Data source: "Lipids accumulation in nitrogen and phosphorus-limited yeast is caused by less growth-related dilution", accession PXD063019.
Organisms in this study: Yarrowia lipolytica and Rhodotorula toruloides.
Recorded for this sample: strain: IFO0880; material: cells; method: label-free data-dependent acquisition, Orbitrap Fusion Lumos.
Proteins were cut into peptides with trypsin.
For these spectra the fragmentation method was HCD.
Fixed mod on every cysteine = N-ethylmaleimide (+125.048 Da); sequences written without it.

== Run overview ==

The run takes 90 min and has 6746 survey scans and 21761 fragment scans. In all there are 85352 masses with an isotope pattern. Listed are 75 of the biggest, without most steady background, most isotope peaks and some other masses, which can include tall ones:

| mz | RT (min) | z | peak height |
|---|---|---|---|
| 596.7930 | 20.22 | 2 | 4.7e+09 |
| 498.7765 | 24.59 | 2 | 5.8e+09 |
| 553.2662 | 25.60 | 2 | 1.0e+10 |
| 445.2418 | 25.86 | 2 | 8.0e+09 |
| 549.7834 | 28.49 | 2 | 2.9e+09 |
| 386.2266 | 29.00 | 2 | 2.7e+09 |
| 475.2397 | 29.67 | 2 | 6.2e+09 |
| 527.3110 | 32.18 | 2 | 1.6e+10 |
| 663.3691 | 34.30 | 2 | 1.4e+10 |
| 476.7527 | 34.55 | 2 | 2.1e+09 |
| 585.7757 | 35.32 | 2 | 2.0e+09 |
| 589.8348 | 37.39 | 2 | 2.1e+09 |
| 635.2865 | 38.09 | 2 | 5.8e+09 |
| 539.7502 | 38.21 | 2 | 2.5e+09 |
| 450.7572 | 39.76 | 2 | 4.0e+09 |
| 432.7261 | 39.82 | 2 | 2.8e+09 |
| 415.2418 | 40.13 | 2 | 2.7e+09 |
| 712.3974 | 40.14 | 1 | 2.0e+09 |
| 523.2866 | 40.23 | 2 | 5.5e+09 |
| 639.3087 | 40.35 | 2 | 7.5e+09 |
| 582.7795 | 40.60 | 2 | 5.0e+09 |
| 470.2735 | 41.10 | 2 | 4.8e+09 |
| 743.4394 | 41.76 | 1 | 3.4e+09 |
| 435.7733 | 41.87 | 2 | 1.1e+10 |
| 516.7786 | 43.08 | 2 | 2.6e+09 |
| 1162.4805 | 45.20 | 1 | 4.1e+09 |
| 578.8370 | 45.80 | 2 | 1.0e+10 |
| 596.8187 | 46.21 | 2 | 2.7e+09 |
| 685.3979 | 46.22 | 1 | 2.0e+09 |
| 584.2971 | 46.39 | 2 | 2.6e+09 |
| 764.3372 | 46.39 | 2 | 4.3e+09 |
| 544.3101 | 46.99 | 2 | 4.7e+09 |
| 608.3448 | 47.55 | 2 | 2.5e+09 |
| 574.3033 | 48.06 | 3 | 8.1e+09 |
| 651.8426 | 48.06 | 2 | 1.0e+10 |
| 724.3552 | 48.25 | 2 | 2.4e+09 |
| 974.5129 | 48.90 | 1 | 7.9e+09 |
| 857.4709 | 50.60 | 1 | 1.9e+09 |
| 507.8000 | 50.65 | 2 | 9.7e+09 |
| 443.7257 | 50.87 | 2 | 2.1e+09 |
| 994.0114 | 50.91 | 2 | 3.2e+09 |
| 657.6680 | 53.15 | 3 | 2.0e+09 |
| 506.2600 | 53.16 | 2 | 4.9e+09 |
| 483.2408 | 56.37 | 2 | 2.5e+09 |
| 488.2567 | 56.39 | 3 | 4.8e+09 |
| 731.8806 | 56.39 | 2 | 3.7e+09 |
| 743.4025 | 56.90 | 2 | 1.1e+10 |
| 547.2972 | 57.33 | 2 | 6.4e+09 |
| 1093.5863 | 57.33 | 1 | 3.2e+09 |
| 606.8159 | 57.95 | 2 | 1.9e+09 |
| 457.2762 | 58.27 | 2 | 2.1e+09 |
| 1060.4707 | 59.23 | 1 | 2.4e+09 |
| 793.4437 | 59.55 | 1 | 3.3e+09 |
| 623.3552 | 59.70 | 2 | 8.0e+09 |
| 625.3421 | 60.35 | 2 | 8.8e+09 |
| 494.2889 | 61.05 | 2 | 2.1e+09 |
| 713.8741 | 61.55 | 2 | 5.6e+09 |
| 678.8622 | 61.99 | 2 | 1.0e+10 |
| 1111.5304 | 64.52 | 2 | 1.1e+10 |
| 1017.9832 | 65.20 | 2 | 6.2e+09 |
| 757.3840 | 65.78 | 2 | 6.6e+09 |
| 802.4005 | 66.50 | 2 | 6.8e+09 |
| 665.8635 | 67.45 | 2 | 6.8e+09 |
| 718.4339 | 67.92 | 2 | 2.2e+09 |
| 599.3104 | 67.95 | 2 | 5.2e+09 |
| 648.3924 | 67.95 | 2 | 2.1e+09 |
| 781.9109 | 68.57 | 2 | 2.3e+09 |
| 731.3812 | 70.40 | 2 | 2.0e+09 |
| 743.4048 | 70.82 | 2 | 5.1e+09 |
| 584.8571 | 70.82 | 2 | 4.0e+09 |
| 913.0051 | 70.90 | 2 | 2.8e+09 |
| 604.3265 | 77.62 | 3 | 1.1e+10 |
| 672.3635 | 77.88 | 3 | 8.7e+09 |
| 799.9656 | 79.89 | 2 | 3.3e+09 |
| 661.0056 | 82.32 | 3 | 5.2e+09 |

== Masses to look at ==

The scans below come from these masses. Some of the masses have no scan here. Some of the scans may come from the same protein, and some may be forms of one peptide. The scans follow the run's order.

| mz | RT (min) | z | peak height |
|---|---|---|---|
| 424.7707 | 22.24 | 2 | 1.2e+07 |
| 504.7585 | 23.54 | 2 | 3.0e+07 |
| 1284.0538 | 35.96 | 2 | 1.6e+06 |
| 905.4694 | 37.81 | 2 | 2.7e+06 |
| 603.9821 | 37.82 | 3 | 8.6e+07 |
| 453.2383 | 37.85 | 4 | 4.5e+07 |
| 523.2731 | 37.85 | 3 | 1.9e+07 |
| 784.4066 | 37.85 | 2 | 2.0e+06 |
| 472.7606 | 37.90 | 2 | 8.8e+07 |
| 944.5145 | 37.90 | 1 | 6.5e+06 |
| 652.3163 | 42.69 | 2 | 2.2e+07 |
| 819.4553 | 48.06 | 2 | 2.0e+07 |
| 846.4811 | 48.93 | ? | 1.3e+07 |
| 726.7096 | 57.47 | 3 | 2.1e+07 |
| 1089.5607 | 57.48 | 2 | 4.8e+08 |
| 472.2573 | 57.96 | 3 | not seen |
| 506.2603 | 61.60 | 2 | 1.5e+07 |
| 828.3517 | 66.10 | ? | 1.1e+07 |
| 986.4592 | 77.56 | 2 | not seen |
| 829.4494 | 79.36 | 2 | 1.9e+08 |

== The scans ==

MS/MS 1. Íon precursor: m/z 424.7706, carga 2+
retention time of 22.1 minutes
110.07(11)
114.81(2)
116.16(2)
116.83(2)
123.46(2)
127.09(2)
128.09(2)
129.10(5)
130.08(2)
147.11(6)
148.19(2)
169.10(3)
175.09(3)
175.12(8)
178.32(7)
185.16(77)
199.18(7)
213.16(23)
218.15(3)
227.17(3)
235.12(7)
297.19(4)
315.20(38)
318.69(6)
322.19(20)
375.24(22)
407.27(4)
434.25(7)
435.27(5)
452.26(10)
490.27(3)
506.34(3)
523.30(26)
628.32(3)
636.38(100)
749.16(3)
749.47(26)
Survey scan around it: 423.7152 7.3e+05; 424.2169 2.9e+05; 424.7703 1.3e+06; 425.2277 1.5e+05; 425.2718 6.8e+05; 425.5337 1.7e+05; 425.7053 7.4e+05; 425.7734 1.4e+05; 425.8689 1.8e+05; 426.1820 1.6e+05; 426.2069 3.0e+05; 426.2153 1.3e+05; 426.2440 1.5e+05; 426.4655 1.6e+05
Ion assignments:
147.11,y1 +K
218.15,y2 +A
315.20,y3 +P
452.26,y4 +H
523.30,y5 +A
636.38,y6 +L
318.69,y6^2
749.47,y7 +L
375.24,y7^2
213.16,b2 +VL
129.10,y1-H2O
130.08,y1-NH3
297.19,y3-H2O
434.25,y4-H2O
185.16,a2
169.10,internal-PA
199.18,internal-LL-CO
227.17,internal-LL
235.12,internal-HP
322.19,internal-LAH
435.27,internal-LLAH
110.07,immonium H
Leading candidate: VLLAHPAK (99%)
Source protein: Actin cytoskeleton-regulatory complex protein PAN1 (FGENESH: predicted gene_11.110, A0A0K3CLC6)

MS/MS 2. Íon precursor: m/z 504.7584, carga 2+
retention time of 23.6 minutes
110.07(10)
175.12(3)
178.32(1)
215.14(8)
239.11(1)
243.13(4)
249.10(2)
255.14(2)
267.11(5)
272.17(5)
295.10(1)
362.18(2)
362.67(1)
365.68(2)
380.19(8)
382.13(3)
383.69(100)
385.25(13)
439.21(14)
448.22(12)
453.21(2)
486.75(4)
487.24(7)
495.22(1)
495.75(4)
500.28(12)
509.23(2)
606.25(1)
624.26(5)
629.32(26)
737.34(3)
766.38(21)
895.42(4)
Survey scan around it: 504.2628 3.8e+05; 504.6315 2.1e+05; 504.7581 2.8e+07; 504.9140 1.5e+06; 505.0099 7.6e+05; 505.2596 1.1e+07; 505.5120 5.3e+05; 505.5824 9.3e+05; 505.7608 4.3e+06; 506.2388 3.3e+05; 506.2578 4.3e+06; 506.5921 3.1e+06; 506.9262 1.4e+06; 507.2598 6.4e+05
Ion assignments:
175.12,y1 +R
272.17,y2 +P
385.25,y3 +L
500.28,y4 +D
629.32,y5 +E
766.38,y6 +H
383.69,y6^2
895.42,y7 +E
448.22,y7^2
243.13,b2 +LE
380.19,b3 +H
509.23,b4 +E
624.26,b5 +D
737.34,b6 +L
255.14,y2-NH3
439.21,y7-H2O^2
362.18,b3-H2O
606.25,b5-H2O
215.14,a2
495.75,precursor-H2O^2
239.11,internal-EH-CO
249.10,internal-EH-H2O
267.11,internal-EH
382.13,internal-HED
495.22,internal-HEDL
110.07,immonium H
Leading candidate: LEHEDLPR (99%)
Source protein: Actin cytoskeleton-regulatory complex protein PAN1 (FGENESH: predicted gene_11.110, A0A0K3CLC6)

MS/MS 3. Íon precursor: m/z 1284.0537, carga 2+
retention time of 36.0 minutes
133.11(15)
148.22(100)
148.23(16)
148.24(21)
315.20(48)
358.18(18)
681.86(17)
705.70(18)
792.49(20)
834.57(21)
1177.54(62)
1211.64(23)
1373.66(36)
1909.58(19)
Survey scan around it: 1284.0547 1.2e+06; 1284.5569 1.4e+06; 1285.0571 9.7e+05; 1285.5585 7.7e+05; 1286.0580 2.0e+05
Ion assignments:
315.20,y3 +PAK
1177.54,y12
1373.66,y14 +PV
Leading candidate: AVDMEASSSSGGDPVSTSNGGEETPAK (60%)
Source protein: FGENESH: predicted gene_11.49 protein (FGENESH: predicted gene_11.49, A0A0K3CLW1), if the peptide is right

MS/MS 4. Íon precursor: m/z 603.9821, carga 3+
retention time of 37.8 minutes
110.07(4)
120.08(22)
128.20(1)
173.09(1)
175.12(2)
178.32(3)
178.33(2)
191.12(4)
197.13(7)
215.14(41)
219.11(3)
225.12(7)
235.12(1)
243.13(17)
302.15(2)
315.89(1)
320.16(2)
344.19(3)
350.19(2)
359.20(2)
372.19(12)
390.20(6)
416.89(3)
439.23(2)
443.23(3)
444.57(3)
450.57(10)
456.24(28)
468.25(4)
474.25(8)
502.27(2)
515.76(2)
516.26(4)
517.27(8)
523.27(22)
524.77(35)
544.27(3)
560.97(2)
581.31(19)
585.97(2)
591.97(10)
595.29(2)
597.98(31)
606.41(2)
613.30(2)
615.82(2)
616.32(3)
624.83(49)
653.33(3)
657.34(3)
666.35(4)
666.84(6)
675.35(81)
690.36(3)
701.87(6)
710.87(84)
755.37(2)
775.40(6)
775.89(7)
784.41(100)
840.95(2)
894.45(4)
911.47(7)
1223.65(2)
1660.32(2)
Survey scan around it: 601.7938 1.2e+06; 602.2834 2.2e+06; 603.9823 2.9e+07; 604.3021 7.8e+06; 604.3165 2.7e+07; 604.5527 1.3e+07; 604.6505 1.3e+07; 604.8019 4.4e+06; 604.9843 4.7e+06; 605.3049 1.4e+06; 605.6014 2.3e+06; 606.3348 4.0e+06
Ion assignments:
175.12,y1 +R
359.20,y3 +PS
911.47,y8
456.24,y8^2
524.77,y9^2 +H
581.31,y10^2 +I
624.83,y11^2 +S
675.35,y12^2 +T
710.87,y13^2 +A
474.25,y13^3
784.41,y14^2 +F
523.27,y14^3
840.95,y15^2 +L
560.97,y15^3
243.13,b2 +EL
390.20,b3 +F
894.45,y8-NH3
515.76,y9-H2O^2
516.26,y9-NH3^2
615.82,y11-H2O^2
616.32,y11-NH3^2
666.35,y12-H2O^2
666.84,y12-NH3^2
701.87,y13-H2O^2
775.40,y14-H2O^2
775.89,y14-NH3^2
225.12,b2-H2O
372.19,b3-H2O
443.23,b4-H2O
544.27,b5-H2O
215.14,a2
597.98,precursor-H2O^3
173.09,internal-AT
191.12,internal-FA-CO
219.11,internal-FA
235.12,internal-HP
302.15,internal-FAT-H2O
320.16,internal-FAT
110.07,immonium H
120.08,immonium F
Leading candidate: ELFATSIHPANNRPSR (99%)
Source protein: BY PROTMAP: gi|472585966|gb|EMS23508.1| GYF domain containing protein [Rhodosporidium toruloides NP11] gi|647395636|emb|CDR37217.1| RHTO0S02e12134g1_1 [Rhodosporidium toruloides] (FGENESH: predicted gene_5.163, A0A0K3CDT5)

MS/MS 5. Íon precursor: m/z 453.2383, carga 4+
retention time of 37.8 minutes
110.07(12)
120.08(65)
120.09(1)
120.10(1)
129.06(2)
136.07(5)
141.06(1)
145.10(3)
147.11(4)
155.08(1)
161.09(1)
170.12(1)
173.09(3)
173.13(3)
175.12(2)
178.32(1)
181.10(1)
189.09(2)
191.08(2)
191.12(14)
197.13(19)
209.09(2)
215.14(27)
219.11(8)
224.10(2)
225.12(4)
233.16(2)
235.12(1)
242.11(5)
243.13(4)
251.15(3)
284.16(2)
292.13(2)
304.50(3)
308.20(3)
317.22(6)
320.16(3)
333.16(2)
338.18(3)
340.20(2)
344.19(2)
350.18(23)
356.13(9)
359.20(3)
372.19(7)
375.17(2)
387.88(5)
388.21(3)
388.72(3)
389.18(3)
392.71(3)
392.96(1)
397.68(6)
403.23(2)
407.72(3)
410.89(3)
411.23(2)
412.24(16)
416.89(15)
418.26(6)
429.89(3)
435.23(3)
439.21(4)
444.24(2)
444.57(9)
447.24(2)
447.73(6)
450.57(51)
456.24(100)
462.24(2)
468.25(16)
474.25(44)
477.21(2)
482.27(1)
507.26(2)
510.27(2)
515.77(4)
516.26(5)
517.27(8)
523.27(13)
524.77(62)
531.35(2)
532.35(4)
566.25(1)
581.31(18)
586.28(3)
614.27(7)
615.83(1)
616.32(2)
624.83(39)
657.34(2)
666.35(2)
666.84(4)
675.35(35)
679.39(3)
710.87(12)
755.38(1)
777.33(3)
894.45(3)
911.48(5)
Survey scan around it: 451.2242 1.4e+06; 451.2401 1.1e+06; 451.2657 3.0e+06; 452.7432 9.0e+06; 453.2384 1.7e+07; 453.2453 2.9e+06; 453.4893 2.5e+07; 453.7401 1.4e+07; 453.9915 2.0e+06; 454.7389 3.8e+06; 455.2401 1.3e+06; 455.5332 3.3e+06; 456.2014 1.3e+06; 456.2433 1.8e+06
Same neutral mass as scan 4, at another charge and at about the same time. Shared peaks include scan 4's y8^2, y9^2, y10^2, y11^2, y12^2, y13^2, y13^3 and y14^3.
Ion assignments:
175.12,y1 +R
359.20,y3 +PS
407.72,y7^2
911.48,y8 +P
456.24,y8^2
304.50,y8^3
524.77,y9^2 +H
350.18,y9^3
581.31,y10^2 +I
387.88,y10^3
624.83,y11^2 +S
416.89,y11^3
675.35,y12^2 +T
450.57,y12^3
710.87,y13^2 +A
474.25,y13^3
523.27,y14^3 +F
392.71,y14^4
243.13,b2 +EL
894.45,y8-NH3
447.24,y8-H2O^2
447.73,y8-NH3^2
515.77,y9-H2O^2
516.26,y9-NH3^2
615.83,y11-H2O^2
616.32,y11-NH3^2
666.35,y12-H2O^2
666.84,y12-NH3^2
225.12,b2-H2O
372.19,b3-H2O
215.14,a2
145.10,internal-AT-CO
155.08,internal-AT-H2O
161.09,internal-TS-CO
173.09,internal-AT
189.09,internal-TS
191.12,internal-FA-CO
219.11,internal-FA
235.12,internal-HP
251.15,internal-IH
338.18,internal-SIH
435.23,internal-SIHP
110.07,immonium H
120.08,immonium F
392.96,y14^4+i
Leading candidate: ELFATSIHPANNRPSR (99%)
Source protein: BY PROTMAP: gi|472585966|gb|EMS23508.1| GYF domain containing protein [Rhodosporidium toruloides NP11] gi|647395636|emb|CDR37217.1| RHTO0S02e12134g1_1 [Rhodosporidium toruloides] (FGENESH: predicted gene_5.163, A0A0K3CDT5)

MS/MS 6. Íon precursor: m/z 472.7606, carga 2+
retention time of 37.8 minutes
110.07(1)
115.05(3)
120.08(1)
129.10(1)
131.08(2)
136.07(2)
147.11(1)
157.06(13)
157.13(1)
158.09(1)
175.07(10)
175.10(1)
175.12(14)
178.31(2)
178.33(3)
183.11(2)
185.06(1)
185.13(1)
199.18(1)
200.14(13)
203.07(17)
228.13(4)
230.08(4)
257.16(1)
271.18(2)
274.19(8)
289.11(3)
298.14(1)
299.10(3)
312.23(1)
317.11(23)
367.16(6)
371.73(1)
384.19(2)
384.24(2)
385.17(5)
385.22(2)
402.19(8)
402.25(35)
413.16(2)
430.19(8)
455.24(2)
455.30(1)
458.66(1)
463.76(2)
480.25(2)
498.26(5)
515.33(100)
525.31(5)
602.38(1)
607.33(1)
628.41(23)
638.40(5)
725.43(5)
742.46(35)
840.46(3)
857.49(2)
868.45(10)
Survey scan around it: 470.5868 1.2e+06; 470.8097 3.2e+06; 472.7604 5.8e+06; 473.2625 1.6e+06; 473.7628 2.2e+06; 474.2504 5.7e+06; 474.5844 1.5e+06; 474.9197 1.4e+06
Ion assignments:
175.12,y1 +R
274.19,y2 +V
402.25,y3 +Q
515.33,y4 +I
628.41,y5 +I
742.46,y6 +N
371.73,y6^2
857.49,y7 +D
203.07,b2 +SD
317.11,b3 +N
430.19,b4 +I
158.09,y1-NH3
257.16,y2-NH3
384.24,y3-H2O
385.22,y3-NH3
725.43,y6-NH3
840.46,y7-NH3
185.06,b2-H2O
299.10,b3-H2O
413.16,b4-NH3
175.07,a2
289.11,a3
402.19,a4
463.76,precursor-H2O^2
200.14,internal-NI-CO
228.13,internal-NI
230.08,internal-DN
Leading candidate: SDNIIQVR (99%)
Source protein: Autophagy-related protein 3 (AAT19DRAFT_12968, A0A2T0AD59)

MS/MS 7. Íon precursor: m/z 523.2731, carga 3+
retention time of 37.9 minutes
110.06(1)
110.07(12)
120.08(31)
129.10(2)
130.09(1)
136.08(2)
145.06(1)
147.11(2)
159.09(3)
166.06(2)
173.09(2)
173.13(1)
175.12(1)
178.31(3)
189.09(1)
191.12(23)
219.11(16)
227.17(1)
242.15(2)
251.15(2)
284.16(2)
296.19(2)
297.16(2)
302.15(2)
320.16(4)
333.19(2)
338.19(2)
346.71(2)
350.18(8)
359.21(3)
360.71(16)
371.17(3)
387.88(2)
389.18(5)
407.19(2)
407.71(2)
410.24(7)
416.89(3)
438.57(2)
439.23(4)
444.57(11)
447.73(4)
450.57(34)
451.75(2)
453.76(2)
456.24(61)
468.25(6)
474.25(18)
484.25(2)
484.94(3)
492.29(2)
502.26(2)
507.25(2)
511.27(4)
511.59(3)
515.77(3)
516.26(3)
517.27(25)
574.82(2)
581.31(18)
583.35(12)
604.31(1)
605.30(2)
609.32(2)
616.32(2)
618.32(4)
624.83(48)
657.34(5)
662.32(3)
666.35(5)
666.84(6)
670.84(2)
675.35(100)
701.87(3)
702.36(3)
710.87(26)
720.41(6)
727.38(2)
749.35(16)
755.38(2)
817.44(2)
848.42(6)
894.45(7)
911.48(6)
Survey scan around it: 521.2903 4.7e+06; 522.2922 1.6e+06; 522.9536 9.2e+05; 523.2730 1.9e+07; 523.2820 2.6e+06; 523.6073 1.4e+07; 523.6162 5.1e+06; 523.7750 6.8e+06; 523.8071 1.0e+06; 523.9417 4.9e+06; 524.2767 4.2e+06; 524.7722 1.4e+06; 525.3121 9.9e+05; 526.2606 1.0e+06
Compared with scan 5, this peptide measures about 242.13 Da lighter. The two peak together, so the shorter may have broken off the longer in the ion source. The peaks in common include scan 5's y8^2, y10^2, y11^2, y11^3, y12^2, y12^3, y13^2 and y13^3.
Ion assignments:
175.12,y1 +R
359.21,y3 +PS
407.71,y7^2
911.48,y8 +P
456.24,y8^2
581.31,y10^2 +IH
624.83,y11^2 +S
416.89,y11^3
675.35,y12^2 +T
450.57,y12^3
710.87,y13^2 +A
474.25,y13^3
219.11,b2 +FA
320.16,b3 +T
407.19,b4 +S
657.34,b6 +IH
605.30,b11^2
894.45,y8-NH3
447.73,y8-NH3^2
515.77,y9-H2O^2
516.26,y9-NH3^2
616.32,y11-NH3^2
666.35,y12-H2O^2
666.84,y12-NH3^2
701.87,y13-H2O^2
702.36,y13-NH3^2
302.15,b3-H2O
389.18,b4-H2O
502.26,b5-H2O
191.12,a2
517.27,precursor-H2O^3
173.09,internal-AT
189.09,internal-TS
251.15,internal-IH
439.23,internal-TSIH
110.07,immonium H
120.08,immonium F
Leading candidate: FATSIHPANNRPSR (99%)
Source protein: BY PROTMAP: gi|472585966|gb|EMS23508.1| GYF domain containing protein [Rhodosporidium toruloides NP11] gi|647395636|emb|CDR37217.1| RHTO0S02e12134g1_1 [Rhodosporidium toruloides] (FGENESH: predicted gene_5.163, A0A0K3CDT5)

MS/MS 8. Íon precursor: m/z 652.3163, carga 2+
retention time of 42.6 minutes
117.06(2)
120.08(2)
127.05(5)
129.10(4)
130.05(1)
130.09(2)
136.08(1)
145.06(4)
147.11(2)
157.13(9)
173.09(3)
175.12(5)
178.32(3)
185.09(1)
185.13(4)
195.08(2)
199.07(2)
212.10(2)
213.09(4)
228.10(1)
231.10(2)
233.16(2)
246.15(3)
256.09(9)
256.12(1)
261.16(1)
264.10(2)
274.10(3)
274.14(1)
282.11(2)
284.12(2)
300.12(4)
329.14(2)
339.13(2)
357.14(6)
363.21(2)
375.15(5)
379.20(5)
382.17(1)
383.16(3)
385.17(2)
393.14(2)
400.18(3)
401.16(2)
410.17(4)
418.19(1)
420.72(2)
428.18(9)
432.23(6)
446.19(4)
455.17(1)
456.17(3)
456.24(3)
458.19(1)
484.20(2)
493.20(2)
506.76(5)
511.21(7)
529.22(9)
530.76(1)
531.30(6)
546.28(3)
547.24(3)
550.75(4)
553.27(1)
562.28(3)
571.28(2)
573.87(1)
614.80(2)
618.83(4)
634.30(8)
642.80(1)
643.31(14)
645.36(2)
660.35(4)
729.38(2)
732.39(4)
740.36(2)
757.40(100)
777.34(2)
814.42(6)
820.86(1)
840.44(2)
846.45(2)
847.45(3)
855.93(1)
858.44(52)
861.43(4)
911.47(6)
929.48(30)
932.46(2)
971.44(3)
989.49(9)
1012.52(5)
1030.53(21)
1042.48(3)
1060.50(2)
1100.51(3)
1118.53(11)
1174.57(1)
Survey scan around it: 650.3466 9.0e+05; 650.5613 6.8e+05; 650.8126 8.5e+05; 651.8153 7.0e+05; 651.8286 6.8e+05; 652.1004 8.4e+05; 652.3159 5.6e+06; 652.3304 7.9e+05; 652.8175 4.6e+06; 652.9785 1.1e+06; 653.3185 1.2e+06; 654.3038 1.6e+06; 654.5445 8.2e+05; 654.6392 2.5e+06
Ion assignments:
175.12,y1 +R
246.15,y2 +A
432.23,y3 +W
531.30,y4 +V
660.35,y5 +E
757.40,y6 +P
379.20,y6^2
858.44,y7 +T
929.48,y8 +A
1030.53,y9 +T
145.06,b2 +GS
274.10,b3 +E
375.15,b4 +T
446.19,b5 +A
547.24,b6 +T
740.36,y6-NH3
840.44,y7-H2O
420.72,y7-H2O^2
911.47,y8-H2O
456.24,y8-H2O^2
1012.52,y9-H2O
506.76,y9-H2O^2
571.28,y10-H2O^2
614.80,y11-H2O^2
127.05,b2-H2O
256.09,b3-H2O
357.14,b4-H2O
428.18,b5-H2O
529.22,b6-H2O
117.06,a2
418.19,a5
643.31,precursor-H2O^2
173.09,internal-TA
213.09,internal-ET-H2O
231.10,internal-ET
274.14,internal-TAT
Leading candidate: GSETATPEVWAR (99%)
Source protein: Glycerone kinase (Rt10032_c01g0231, A0A511K9T1)

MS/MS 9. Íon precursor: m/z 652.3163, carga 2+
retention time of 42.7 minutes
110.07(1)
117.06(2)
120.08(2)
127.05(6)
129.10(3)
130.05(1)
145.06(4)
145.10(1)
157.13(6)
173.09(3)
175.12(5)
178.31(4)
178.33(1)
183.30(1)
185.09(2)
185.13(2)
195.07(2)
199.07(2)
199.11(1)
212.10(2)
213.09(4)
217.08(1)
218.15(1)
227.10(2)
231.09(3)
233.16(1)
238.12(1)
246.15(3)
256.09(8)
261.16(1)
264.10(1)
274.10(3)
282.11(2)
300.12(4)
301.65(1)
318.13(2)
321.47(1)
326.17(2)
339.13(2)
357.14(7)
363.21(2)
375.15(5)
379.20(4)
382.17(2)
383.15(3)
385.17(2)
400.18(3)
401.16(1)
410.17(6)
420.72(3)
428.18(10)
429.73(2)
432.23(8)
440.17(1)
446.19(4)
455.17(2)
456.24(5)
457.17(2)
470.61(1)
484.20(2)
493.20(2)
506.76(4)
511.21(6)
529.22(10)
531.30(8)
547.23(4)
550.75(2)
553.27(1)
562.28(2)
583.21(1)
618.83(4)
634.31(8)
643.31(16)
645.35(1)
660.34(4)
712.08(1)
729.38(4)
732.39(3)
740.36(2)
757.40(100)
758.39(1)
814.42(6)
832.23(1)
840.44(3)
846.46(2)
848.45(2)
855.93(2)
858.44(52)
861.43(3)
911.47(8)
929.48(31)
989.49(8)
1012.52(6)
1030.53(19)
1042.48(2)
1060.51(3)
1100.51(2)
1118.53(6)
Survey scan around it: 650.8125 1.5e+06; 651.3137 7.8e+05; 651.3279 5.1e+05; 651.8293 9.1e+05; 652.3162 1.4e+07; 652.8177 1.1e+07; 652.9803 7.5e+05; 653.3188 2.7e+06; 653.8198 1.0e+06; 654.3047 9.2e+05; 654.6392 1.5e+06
Same precursor as scan 8 and at about the same time. Recurring here: scan 8's y3, y4, y5, y6, y6^2, y7, y8 and y9.
Ion assignments:
175.12,y1 +R
246.15,y2 +A
432.23,y3 +W
531.30,y4 +V
660.34,y5 +E
757.40,y6 +P
379.20,y6^2
858.44,y7 +T
429.73,y7^2
929.48,y8 +A
1030.53,y9 +T
145.06,b2 +GS
274.10,b3 +E
375.15,b4 +T
446.19,b5 +A
547.23,b6 +T
740.36,y6-NH3
840.44,y7-H2O
420.72,y7-H2O^2
911.47,y8-H2O
456.24,y8-H2O^2
1012.52,y9-H2O
506.76,y9-H2O^2
127.05,b2-H2O
256.09,b3-H2O
357.14,b4-H2O
428.18,b5-H2O
529.22,b6-H2O
117.06,a2
643.31,precursor-H2O^2
145.10,internal-TA-CO
173.09,internal-TA
199.07,internal-SE-H2O
199.11,internal-TP
213.09,internal-ET-H2O
217.08,internal-SE
227.10,internal-PE
231.09,internal-ET
300.12,internal-SET-H2O
318.13,internal-SET
326.17,internal-PEV
Leading candidate: GSETATPEVWAR (99%)
Source protein: Glycerone kinase (Rt10032_c01g0231, A0A511K9T1)

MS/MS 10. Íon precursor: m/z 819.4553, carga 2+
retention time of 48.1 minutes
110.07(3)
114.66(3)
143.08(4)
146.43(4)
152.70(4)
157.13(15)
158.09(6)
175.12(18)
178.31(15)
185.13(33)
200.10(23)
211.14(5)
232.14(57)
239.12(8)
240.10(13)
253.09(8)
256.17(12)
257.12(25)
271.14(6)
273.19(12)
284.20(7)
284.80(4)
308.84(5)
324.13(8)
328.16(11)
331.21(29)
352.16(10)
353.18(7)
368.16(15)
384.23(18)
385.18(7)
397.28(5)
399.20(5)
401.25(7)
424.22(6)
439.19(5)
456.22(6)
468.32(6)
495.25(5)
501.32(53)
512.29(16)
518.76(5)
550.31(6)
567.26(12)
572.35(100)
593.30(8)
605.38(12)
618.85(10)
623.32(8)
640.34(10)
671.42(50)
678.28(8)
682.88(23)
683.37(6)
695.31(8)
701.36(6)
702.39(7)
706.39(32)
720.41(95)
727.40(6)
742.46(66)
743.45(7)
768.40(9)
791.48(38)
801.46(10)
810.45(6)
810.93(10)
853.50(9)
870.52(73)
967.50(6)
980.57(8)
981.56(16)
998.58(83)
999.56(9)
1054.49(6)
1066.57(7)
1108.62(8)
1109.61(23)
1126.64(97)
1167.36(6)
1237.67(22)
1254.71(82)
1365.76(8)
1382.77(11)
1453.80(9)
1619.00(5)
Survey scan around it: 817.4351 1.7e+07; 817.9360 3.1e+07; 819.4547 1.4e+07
Ion assignments:
175.12,y1 +R
232.14,y2 +G
331.21,y3 +V
501.32,y5 +GL
572.35,y6 +A
671.42,y7 +V
742.46,y8 +A
870.52,y9 +Q
998.58,y10 +Q
1126.64,y11 +Q
1254.71,y12 +Q
1382.77,y13 +Q
1453.80,y14 +A
727.40,y14^2
185.13,b2 +LA
256.17,b3 +A
384.23,b4 +Q
512.29,b5 +Q
640.34,b6 +Q
768.40,b7 +Q
967.50,b9 +QA
1066.57,b10 +V
158.09,y1-NH3
853.50,y9-NH3
981.56,y10-NH3
1109.61,y11-NH3
1237.67,y12-NH3
683.37,y13-NH3^2
495.25,b5-NH3
623.32,b6-NH3
157.13,a2
810.45,precursor-H2O^2
810.93,precursor-NH3^2
143.08,internal-AA
200.10,internal-AQ
257.12,internal-QQ
271.14,internal-AAQ
328.16,internal-AQQ
385.18,internal-QQQ
399.20,internal-AAQQ
456.22,internal-AQQQ
Leading candidate: LAAQQQQQAVAGLVGR (99%)
Source protein: BY PROTMAP: gi|472585966|gb|EMS23508.1| GYF domain containing protein [Rhodosporidium toruloides NP11] gi|647395636|emb|CDR37217.1| RHTO0S02e12134g1_1 [Rhodosporidium toruloides] (FGENESH: predicted gene_5.163, A0A0K3CDT5)

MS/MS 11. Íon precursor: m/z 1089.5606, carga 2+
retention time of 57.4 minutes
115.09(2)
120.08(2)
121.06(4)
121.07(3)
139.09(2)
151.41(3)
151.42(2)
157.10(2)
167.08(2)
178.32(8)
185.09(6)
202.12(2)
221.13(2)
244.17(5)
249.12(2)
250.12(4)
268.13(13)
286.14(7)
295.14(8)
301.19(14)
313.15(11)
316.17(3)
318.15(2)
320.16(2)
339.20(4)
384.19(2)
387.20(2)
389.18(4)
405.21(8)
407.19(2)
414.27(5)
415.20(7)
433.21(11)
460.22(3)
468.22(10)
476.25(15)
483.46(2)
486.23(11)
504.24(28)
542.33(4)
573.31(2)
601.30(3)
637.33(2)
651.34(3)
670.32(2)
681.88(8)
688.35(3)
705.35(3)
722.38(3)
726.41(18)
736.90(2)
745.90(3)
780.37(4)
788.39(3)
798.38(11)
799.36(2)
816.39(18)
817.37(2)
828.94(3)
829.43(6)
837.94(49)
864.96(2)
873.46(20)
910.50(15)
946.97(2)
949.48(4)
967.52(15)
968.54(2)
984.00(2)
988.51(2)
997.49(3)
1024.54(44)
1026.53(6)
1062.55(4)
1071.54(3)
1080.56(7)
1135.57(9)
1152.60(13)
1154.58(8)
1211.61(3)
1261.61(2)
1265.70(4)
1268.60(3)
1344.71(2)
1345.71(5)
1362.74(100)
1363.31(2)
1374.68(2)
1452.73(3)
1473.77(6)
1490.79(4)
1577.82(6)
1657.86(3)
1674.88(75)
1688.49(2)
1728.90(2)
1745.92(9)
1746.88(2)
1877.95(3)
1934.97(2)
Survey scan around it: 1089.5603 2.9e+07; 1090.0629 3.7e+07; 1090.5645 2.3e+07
Ion assignments:
244.17,y2 +PK
301.19,y3 +G
414.27,y4 +L
542.33,y5 +Q
726.41,y7 +PS
910.50,y9 +PS
967.52,y10 +G
1024.54,y11 +G
1152.60,y12 +Q
1265.70,y13 +L
1362.74,y14 +P
681.88,y14^2
1490.79,y15 +Q
745.90,y15^2
1577.82,y16 +S
1674.88,y17 +P
837.94,y17^2
1745.92,y18 +A
873.46,y18^2
185.09,b2 +PS
286.14,b3 +T
433.21,b4 +F
504.24,b5 +A
601.30,b6 +P
816.39,b8 +SQ
1026.53,b10 +PL
1154.58,b11 +Q
1211.61,b12 +G
1877.95,b19
1934.97,b20 +G
1135.57,y12-NH3
1345.71,y14-NH3
1473.77,y15-NH3
736.90,y15-H2O^2
1657.86,y17-NH3
828.94,y17-H2O^2
829.43,y17-NH3^2
1728.90,y18-NH3
864.96,y18-NH3^2
988.51,y20-H2O^2
167.08,b2-H2O
268.13,b3-H2O
415.20,b4-H2O
486.23,b5-H2O
670.32,b7-H2O
798.38,b8-H2O
799.36,b8-NH3
157.10,a2
405.21,a4
476.25,a5
573.31,a6
788.39,a8
1080.56,precursor-H2O^2
221.13,internal-TF-CO
249.12,internal-TF
295.14,internal-PSQ-H2O
313.15,internal-PSQ
316.17,internal-FAP
320.16,internal-TFA
339.20,internal-QPL
384.19,internal-APSQ
407.19,internal-STFA
651.34,internal-PSQPLQ
120.08,immonium F
Leading candidate: PSTFAPSQPLQGGPSPSQLGPK (99%)
Source protein: Malic enzyme (AAT19DRAFT_12761, A0A2T0ACK8)

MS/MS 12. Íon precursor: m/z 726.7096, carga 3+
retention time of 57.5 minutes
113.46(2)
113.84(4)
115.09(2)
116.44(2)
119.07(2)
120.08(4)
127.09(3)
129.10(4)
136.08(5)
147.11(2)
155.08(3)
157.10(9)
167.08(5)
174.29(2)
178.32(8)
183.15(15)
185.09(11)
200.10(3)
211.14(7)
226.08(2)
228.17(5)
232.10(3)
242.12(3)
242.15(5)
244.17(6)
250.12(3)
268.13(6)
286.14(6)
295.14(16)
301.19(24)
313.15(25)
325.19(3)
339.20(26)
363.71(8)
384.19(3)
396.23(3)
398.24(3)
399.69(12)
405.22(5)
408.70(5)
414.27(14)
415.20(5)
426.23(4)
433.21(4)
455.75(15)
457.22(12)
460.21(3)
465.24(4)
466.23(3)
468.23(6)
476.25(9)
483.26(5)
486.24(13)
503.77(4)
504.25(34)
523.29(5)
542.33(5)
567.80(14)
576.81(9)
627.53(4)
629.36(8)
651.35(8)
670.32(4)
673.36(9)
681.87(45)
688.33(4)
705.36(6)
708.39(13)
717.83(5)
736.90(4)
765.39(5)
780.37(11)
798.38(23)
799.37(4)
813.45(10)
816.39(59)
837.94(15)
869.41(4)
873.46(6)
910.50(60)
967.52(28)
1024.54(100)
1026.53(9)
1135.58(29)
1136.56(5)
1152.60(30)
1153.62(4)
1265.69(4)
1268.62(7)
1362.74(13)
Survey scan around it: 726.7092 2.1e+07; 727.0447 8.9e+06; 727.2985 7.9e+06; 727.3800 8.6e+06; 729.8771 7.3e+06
The same neutral mass as scan 11, at another charge and at about the same time. Shared peaks include scan 11's y10, y11, y12, y13, y14, y14^2, y17^2 and y18^2.
Ion assignments:
147.11,y1 +K
244.17,y2 +P
301.19,y3 +G
414.27,y4 +L
542.33,y5 +Q
629.36,y6 +S
363.71,y7^2 +P
813.45,y8 +S
910.50,y9 +P
455.75,y9^2
967.52,y10 +G
1024.54,y11 +G
1152.60,y12 +Q
576.81,y12^2
1265.69,y13 +L
1362.74,y14 +P
681.87,y14^2
837.94,y17^2 +PSQ
873.46,y18^2 +A
185.09,b2 +PS
286.14,b3 +T
433.21,b4 +F
504.25,b5 +A
688.33,b7 +PS
816.39,b8 +Q
1026.53,b10 +PL
1268.62,b13 +QGG
129.10,y1-H2O
503.77,y11-H2O^2
1135.58,y12-NH3
567.80,y12-H2O^2
673.36,y14-NH3^2
736.90,y15-H2O^2
167.08,b2-H2O
268.13,b3-H2O
415.20,b4-H2O
486.24,b5-H2O
670.32,b7-H2O
798.38,b8-H2O
799.37,b8-NH3
1136.56,b11-H2O
157.10,a2
405.22,a4
476.25,a5
127.09,internal-GP-CO
155.08,internal-GP
183.15,internal-PL-CO
211.14,internal-PL
242.12,internal-GPS
242.15,internal-LQ
295.14,internal-PSQ-H2O
313.15,internal-PSQ
339.20,internal-QPL
384.19,internal-APSQ
396.23,internal-PLQG
426.23,internal-SQPL
483.26,internal-PSQLG
651.35,internal-PSQPLQ
120.08,immonium F
Leading candidate: PSTFAPSQPLQGGPSPSQLGPK (99%)
Source protein: Malic enzyme (AAT19DRAFT_12761, A0A2T0ACK8)

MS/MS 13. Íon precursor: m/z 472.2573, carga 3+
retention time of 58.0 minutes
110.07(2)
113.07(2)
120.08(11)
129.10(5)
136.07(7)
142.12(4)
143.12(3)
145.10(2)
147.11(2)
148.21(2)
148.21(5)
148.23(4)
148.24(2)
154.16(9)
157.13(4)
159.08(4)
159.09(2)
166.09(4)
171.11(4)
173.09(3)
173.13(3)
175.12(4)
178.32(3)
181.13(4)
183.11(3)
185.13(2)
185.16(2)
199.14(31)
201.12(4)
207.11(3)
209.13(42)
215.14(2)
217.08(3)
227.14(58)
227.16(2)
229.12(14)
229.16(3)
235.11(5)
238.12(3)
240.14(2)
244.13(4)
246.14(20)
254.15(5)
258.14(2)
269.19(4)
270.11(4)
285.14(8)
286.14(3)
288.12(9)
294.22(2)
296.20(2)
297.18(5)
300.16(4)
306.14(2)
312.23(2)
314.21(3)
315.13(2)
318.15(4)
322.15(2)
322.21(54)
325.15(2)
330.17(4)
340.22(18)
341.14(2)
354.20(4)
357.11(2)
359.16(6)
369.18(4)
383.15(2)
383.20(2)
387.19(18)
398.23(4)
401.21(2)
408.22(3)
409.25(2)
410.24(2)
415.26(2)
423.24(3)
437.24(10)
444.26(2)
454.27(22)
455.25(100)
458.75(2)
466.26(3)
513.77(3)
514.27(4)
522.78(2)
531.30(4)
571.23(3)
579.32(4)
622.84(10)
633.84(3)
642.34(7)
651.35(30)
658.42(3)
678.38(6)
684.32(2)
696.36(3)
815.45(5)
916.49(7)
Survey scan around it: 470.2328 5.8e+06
Ion assignments:
175.12,y1 +R
531.30,y4 +WAV
678.38,y5 +F
815.45,y6 +H
408.22,y6^2
916.49,y7 +T
458.75,y7^2
522.78,y8^2 +Q
579.32,y9^2 +I
622.84,y10^2 +S
651.35,y11^2 +G
171.11,b2 +LG
258.14,b3 +S
514.27,y4-NH3
513.77,y8-H2O^2
642.34,y11-H2O^2
240.14,b3-H2O
143.12,a2
466.26,precursor-H2O^3
110.07,immonium H
120.08,immonium F
159.09,immonium W
Leading candidate: LGSIQTHFWAVR (99%)
Source protein: Autophagy-related protein 3 (AAT19DRAFT_12968, A0A2T0AD59)

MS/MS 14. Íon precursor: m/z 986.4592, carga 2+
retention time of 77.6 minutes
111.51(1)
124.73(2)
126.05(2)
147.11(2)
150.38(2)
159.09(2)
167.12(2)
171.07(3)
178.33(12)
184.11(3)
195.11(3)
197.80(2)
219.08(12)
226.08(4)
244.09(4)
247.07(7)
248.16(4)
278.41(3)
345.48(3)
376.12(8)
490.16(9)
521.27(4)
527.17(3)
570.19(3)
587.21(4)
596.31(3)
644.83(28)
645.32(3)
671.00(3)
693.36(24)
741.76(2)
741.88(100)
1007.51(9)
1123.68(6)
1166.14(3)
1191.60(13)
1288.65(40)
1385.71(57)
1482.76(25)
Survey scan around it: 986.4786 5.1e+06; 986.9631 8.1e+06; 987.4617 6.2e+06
Ion assignments:
147.11,y1 +K
248.16,y2 +T
521.27,y4 +SW
1007.51,y8
1191.60,y10 +PS
596.31,y10^2
1288.65,y11 +P
644.83,y11^2
1385.71,y12 +P
693.36,y12^2
1482.76,y13 +P
741.88,y13^2
247.07,b2 +DM
376.12,b3 +E
490.16,b4 +N
587.21,b5 +P
570.19,b5-NH3
219.08,a2
167.12,internal-PP-CO
195.11,internal-PP
226.08,internal-EN-H2O
244.09,internal-EN
159.09,immonium W
Leading candidate: DMENPPPPSPEFLSWTK (99%)
Source protein: BY PROTMAP: gi|472585966|gb|EMS23508.1| GYF domain containing protein [Rhodosporidium toruloides NP11] gi|647395636|emb|CDR37217.1| RHTO0S02e12134g1_1 [Rhodosporidium toruloides] (FGENESH: predicted gene_5.163, A0A0K3CDT5)

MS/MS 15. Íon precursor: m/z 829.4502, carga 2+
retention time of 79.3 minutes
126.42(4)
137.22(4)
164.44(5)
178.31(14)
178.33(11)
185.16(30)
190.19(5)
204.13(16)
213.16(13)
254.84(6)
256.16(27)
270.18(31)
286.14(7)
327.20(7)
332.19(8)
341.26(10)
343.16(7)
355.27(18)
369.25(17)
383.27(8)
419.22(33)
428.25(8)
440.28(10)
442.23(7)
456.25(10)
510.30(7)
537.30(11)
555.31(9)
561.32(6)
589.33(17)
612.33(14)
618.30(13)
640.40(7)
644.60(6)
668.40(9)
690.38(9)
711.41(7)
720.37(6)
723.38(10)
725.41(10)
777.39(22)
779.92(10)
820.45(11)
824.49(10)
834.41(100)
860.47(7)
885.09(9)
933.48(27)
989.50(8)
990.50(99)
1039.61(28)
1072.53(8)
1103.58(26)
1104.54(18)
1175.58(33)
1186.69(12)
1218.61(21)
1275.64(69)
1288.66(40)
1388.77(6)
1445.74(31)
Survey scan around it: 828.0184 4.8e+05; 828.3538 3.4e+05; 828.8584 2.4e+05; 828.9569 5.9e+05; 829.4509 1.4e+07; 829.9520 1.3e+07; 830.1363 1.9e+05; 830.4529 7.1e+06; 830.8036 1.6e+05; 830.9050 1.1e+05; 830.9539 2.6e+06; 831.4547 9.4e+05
Ion assignments:
204.13,y2 +GK
332.19,y3 +Q
419.22,y4 +S
589.33,y6 +GI
720.37,y7 +M
777.39,y8 +G
834.41,y9 +G
933.48,y10 +V
990.50,y11 +G
1103.58,y12 +L
1218.61,y13 +D
1275.64,y14 +G
1445.74,y16 +GL
723.38,y16^2
779.92,y17^2 +L
213.16,b2 +VL
270.18,b3 +G
383.27,b4 +L
440.28,b5 +G
555.31,b6 +D
668.40,b7 +L
725.41,b8 +G
824.49,b9 +V
537.30,b6-H2O
185.16,a2
355.27,a4
640.40,a7
820.45,precursor-H2O^2
286.14,internal-LGD
327.20,internal-LGVG
343.16,internal-GLGD
Leading candidate: VLGLGDLGVGGMGISQGK (99%)
Source protein: Malic enzyme (AAT19DRAFT_12761, A0A2T0ACK8)

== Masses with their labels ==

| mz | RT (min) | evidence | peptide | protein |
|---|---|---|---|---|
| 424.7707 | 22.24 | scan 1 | VLLAHPAK | Actin cytoskeleton-regulatory complex protein PAN1 (A0A0K3CLC6) |
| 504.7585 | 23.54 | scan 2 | LEHEDLPR | Actin cytoskeleton-regulatory complex protein PAN1 (A0A0K3CLC6) |
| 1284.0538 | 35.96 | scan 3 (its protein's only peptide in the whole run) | AVDMEASSSSGGDPVSTSNGGEETPAK (uncertain) | FGENESH: predicted gene_11.49 protein (A0A0K3CLW1), if the peptide is right (rests on one peptide) |
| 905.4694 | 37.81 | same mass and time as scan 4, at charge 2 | ELFATSIHPANNRPSR | BY PROTMAP: gi|472585966|gb|EMS23508.1| GYF domain containing protein [Rhodosporidium toruloides NP11] gi|647395636|emb|CDR37217.1| RHTO0S02e12134g1_1 [Rhodosporidium toruloides] (A0A0K3CDT5) |
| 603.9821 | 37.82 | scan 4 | ELFATSIHPANNRPSR | BY PROTMAP: gi|472585966|gb|EMS23508.1| GYF domain containing protein [Rhodosporidium toruloides NP11] gi|647395636|emb|CDR37217.1| RHTO0S02e12134g1_1 [Rhodosporidium toruloides] (A0A0K3CDT5) |
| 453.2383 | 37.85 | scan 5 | ELFATSIHPANNRPSR | BY PROTMAP: gi|472585966|gb|EMS23508.1| GYF domain containing protein [Rhodosporidium toruloides NP11] gi|647395636|emb|CDR37217.1| RHTO0S02e12134g1_1 [Rhodosporidium toruloides] (A0A0K3CDT5) |
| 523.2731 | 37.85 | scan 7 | FATSIHPANNRPSR | BY PROTMAP: gi|472585966|gb|EMS23508.1| GYF domain containing protein [Rhodosporidium toruloides NP11] gi|647395636|emb|CDR37217.1| RHTO0S02e12134g1_1 [Rhodosporidium toruloides] (A0A0K3CDT5) |
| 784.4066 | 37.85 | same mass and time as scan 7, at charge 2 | FATSIHPANNRPSR | BY PROTMAP: gi|472585966|gb|EMS23508.1| GYF domain containing protein [Rhodosporidium toruloides NP11] gi|647395636|emb|CDR37217.1| RHTO0S02e12134g1_1 [Rhodosporidium toruloides] (A0A0K3CDT5) |
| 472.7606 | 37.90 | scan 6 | SDNIIQVR | Autophagy-related protein 3 (A0A2T0AD59) |
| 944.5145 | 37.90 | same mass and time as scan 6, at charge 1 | SDNIIQVR | Autophagy-related protein 3 (A0A2T0AD59) |
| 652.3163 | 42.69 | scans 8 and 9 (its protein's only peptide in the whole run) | GSETATPEVWAR | Glycerone kinase (A0A511K9T1) (rests on one peptide) |
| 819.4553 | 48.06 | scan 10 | LAAQQQQQAVAGLVGR | BY PROTMAP: gi|472585966|gb|EMS23508.1| GYF domain containing protein [Rhodosporidium toruloides NP11] gi|647395636|emb|CDR37217.1| RHTO0S02e12134g1_1 [Rhodosporidium toruloides] (A0A0K3CDT5) |
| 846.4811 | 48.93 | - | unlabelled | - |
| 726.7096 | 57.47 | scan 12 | PSTFAPSQPLQGGPSPSQLGPK | Malic enzyme (A0A2T0ACK8) |
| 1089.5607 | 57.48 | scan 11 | PSTFAPSQPLQGGPSPSQLGPK | Malic enzyme (A0A2T0ACK8) |
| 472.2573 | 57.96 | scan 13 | LGSIQTHFWAVR | Autophagy-related protein 3 (A0A2T0AD59) |
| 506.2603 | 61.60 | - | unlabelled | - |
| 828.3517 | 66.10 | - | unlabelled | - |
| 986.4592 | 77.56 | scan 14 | DMENPPPPSPEFLSWTK | BY PROTMAP: gi|472585966|gb|EMS23508.1| GYF domain containing protein [Rhodosporidium toruloides NP11] gi|647395636|emb|CDR37217.1| RHTO0S02e12134g1_1 [Rhodosporidium toruloides] (A0A0K3CDT5) |
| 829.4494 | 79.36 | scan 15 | VLGLGDLGVGGMGISQGK | Malic enzyme (A0A2T0ACK8) |

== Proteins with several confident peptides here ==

- Scans 1 and 2: 2 peptides of Actin cytoskeleton-regulatory complex protein PAN1 (FGENESH: predicted gene_11.110, A0A0K3CLC6). These scans cover residues 446-453 and 1152-1159 of its 1801 residues.
- Scans 4, 5, 7, 10 and 14: 4 peptides of BY PROTMAP: gi|472585966|gb|EMS23508.1| GYF domain containing protein [Rhodosporidium toruloides NP11] gi|647395636|emb|CDR37217.1| RHTO0S02e12134g1_1 [Rhodosporidium toruloides] (FGENESH: predicted gene_5.163, A0A0K3CDT5). These scans cover residues 176-191, 974-989 and 1090-1106 of its 1217 residues.
- Scans 6 and 13: 2 peptides of Autophagy-related protein 3 (AAT19DRAFT_12968, A0A2T0AD59). These scans cover residues 2-13 and 214-221 of its 495 residues.
- Scans 11, 12 and 15: 2 peptides of Malic enzyme (AAT19DRAFT_12761, A0A2T0ACK8). These scans cover residues 2-23 and 139-156 of its 566 residues.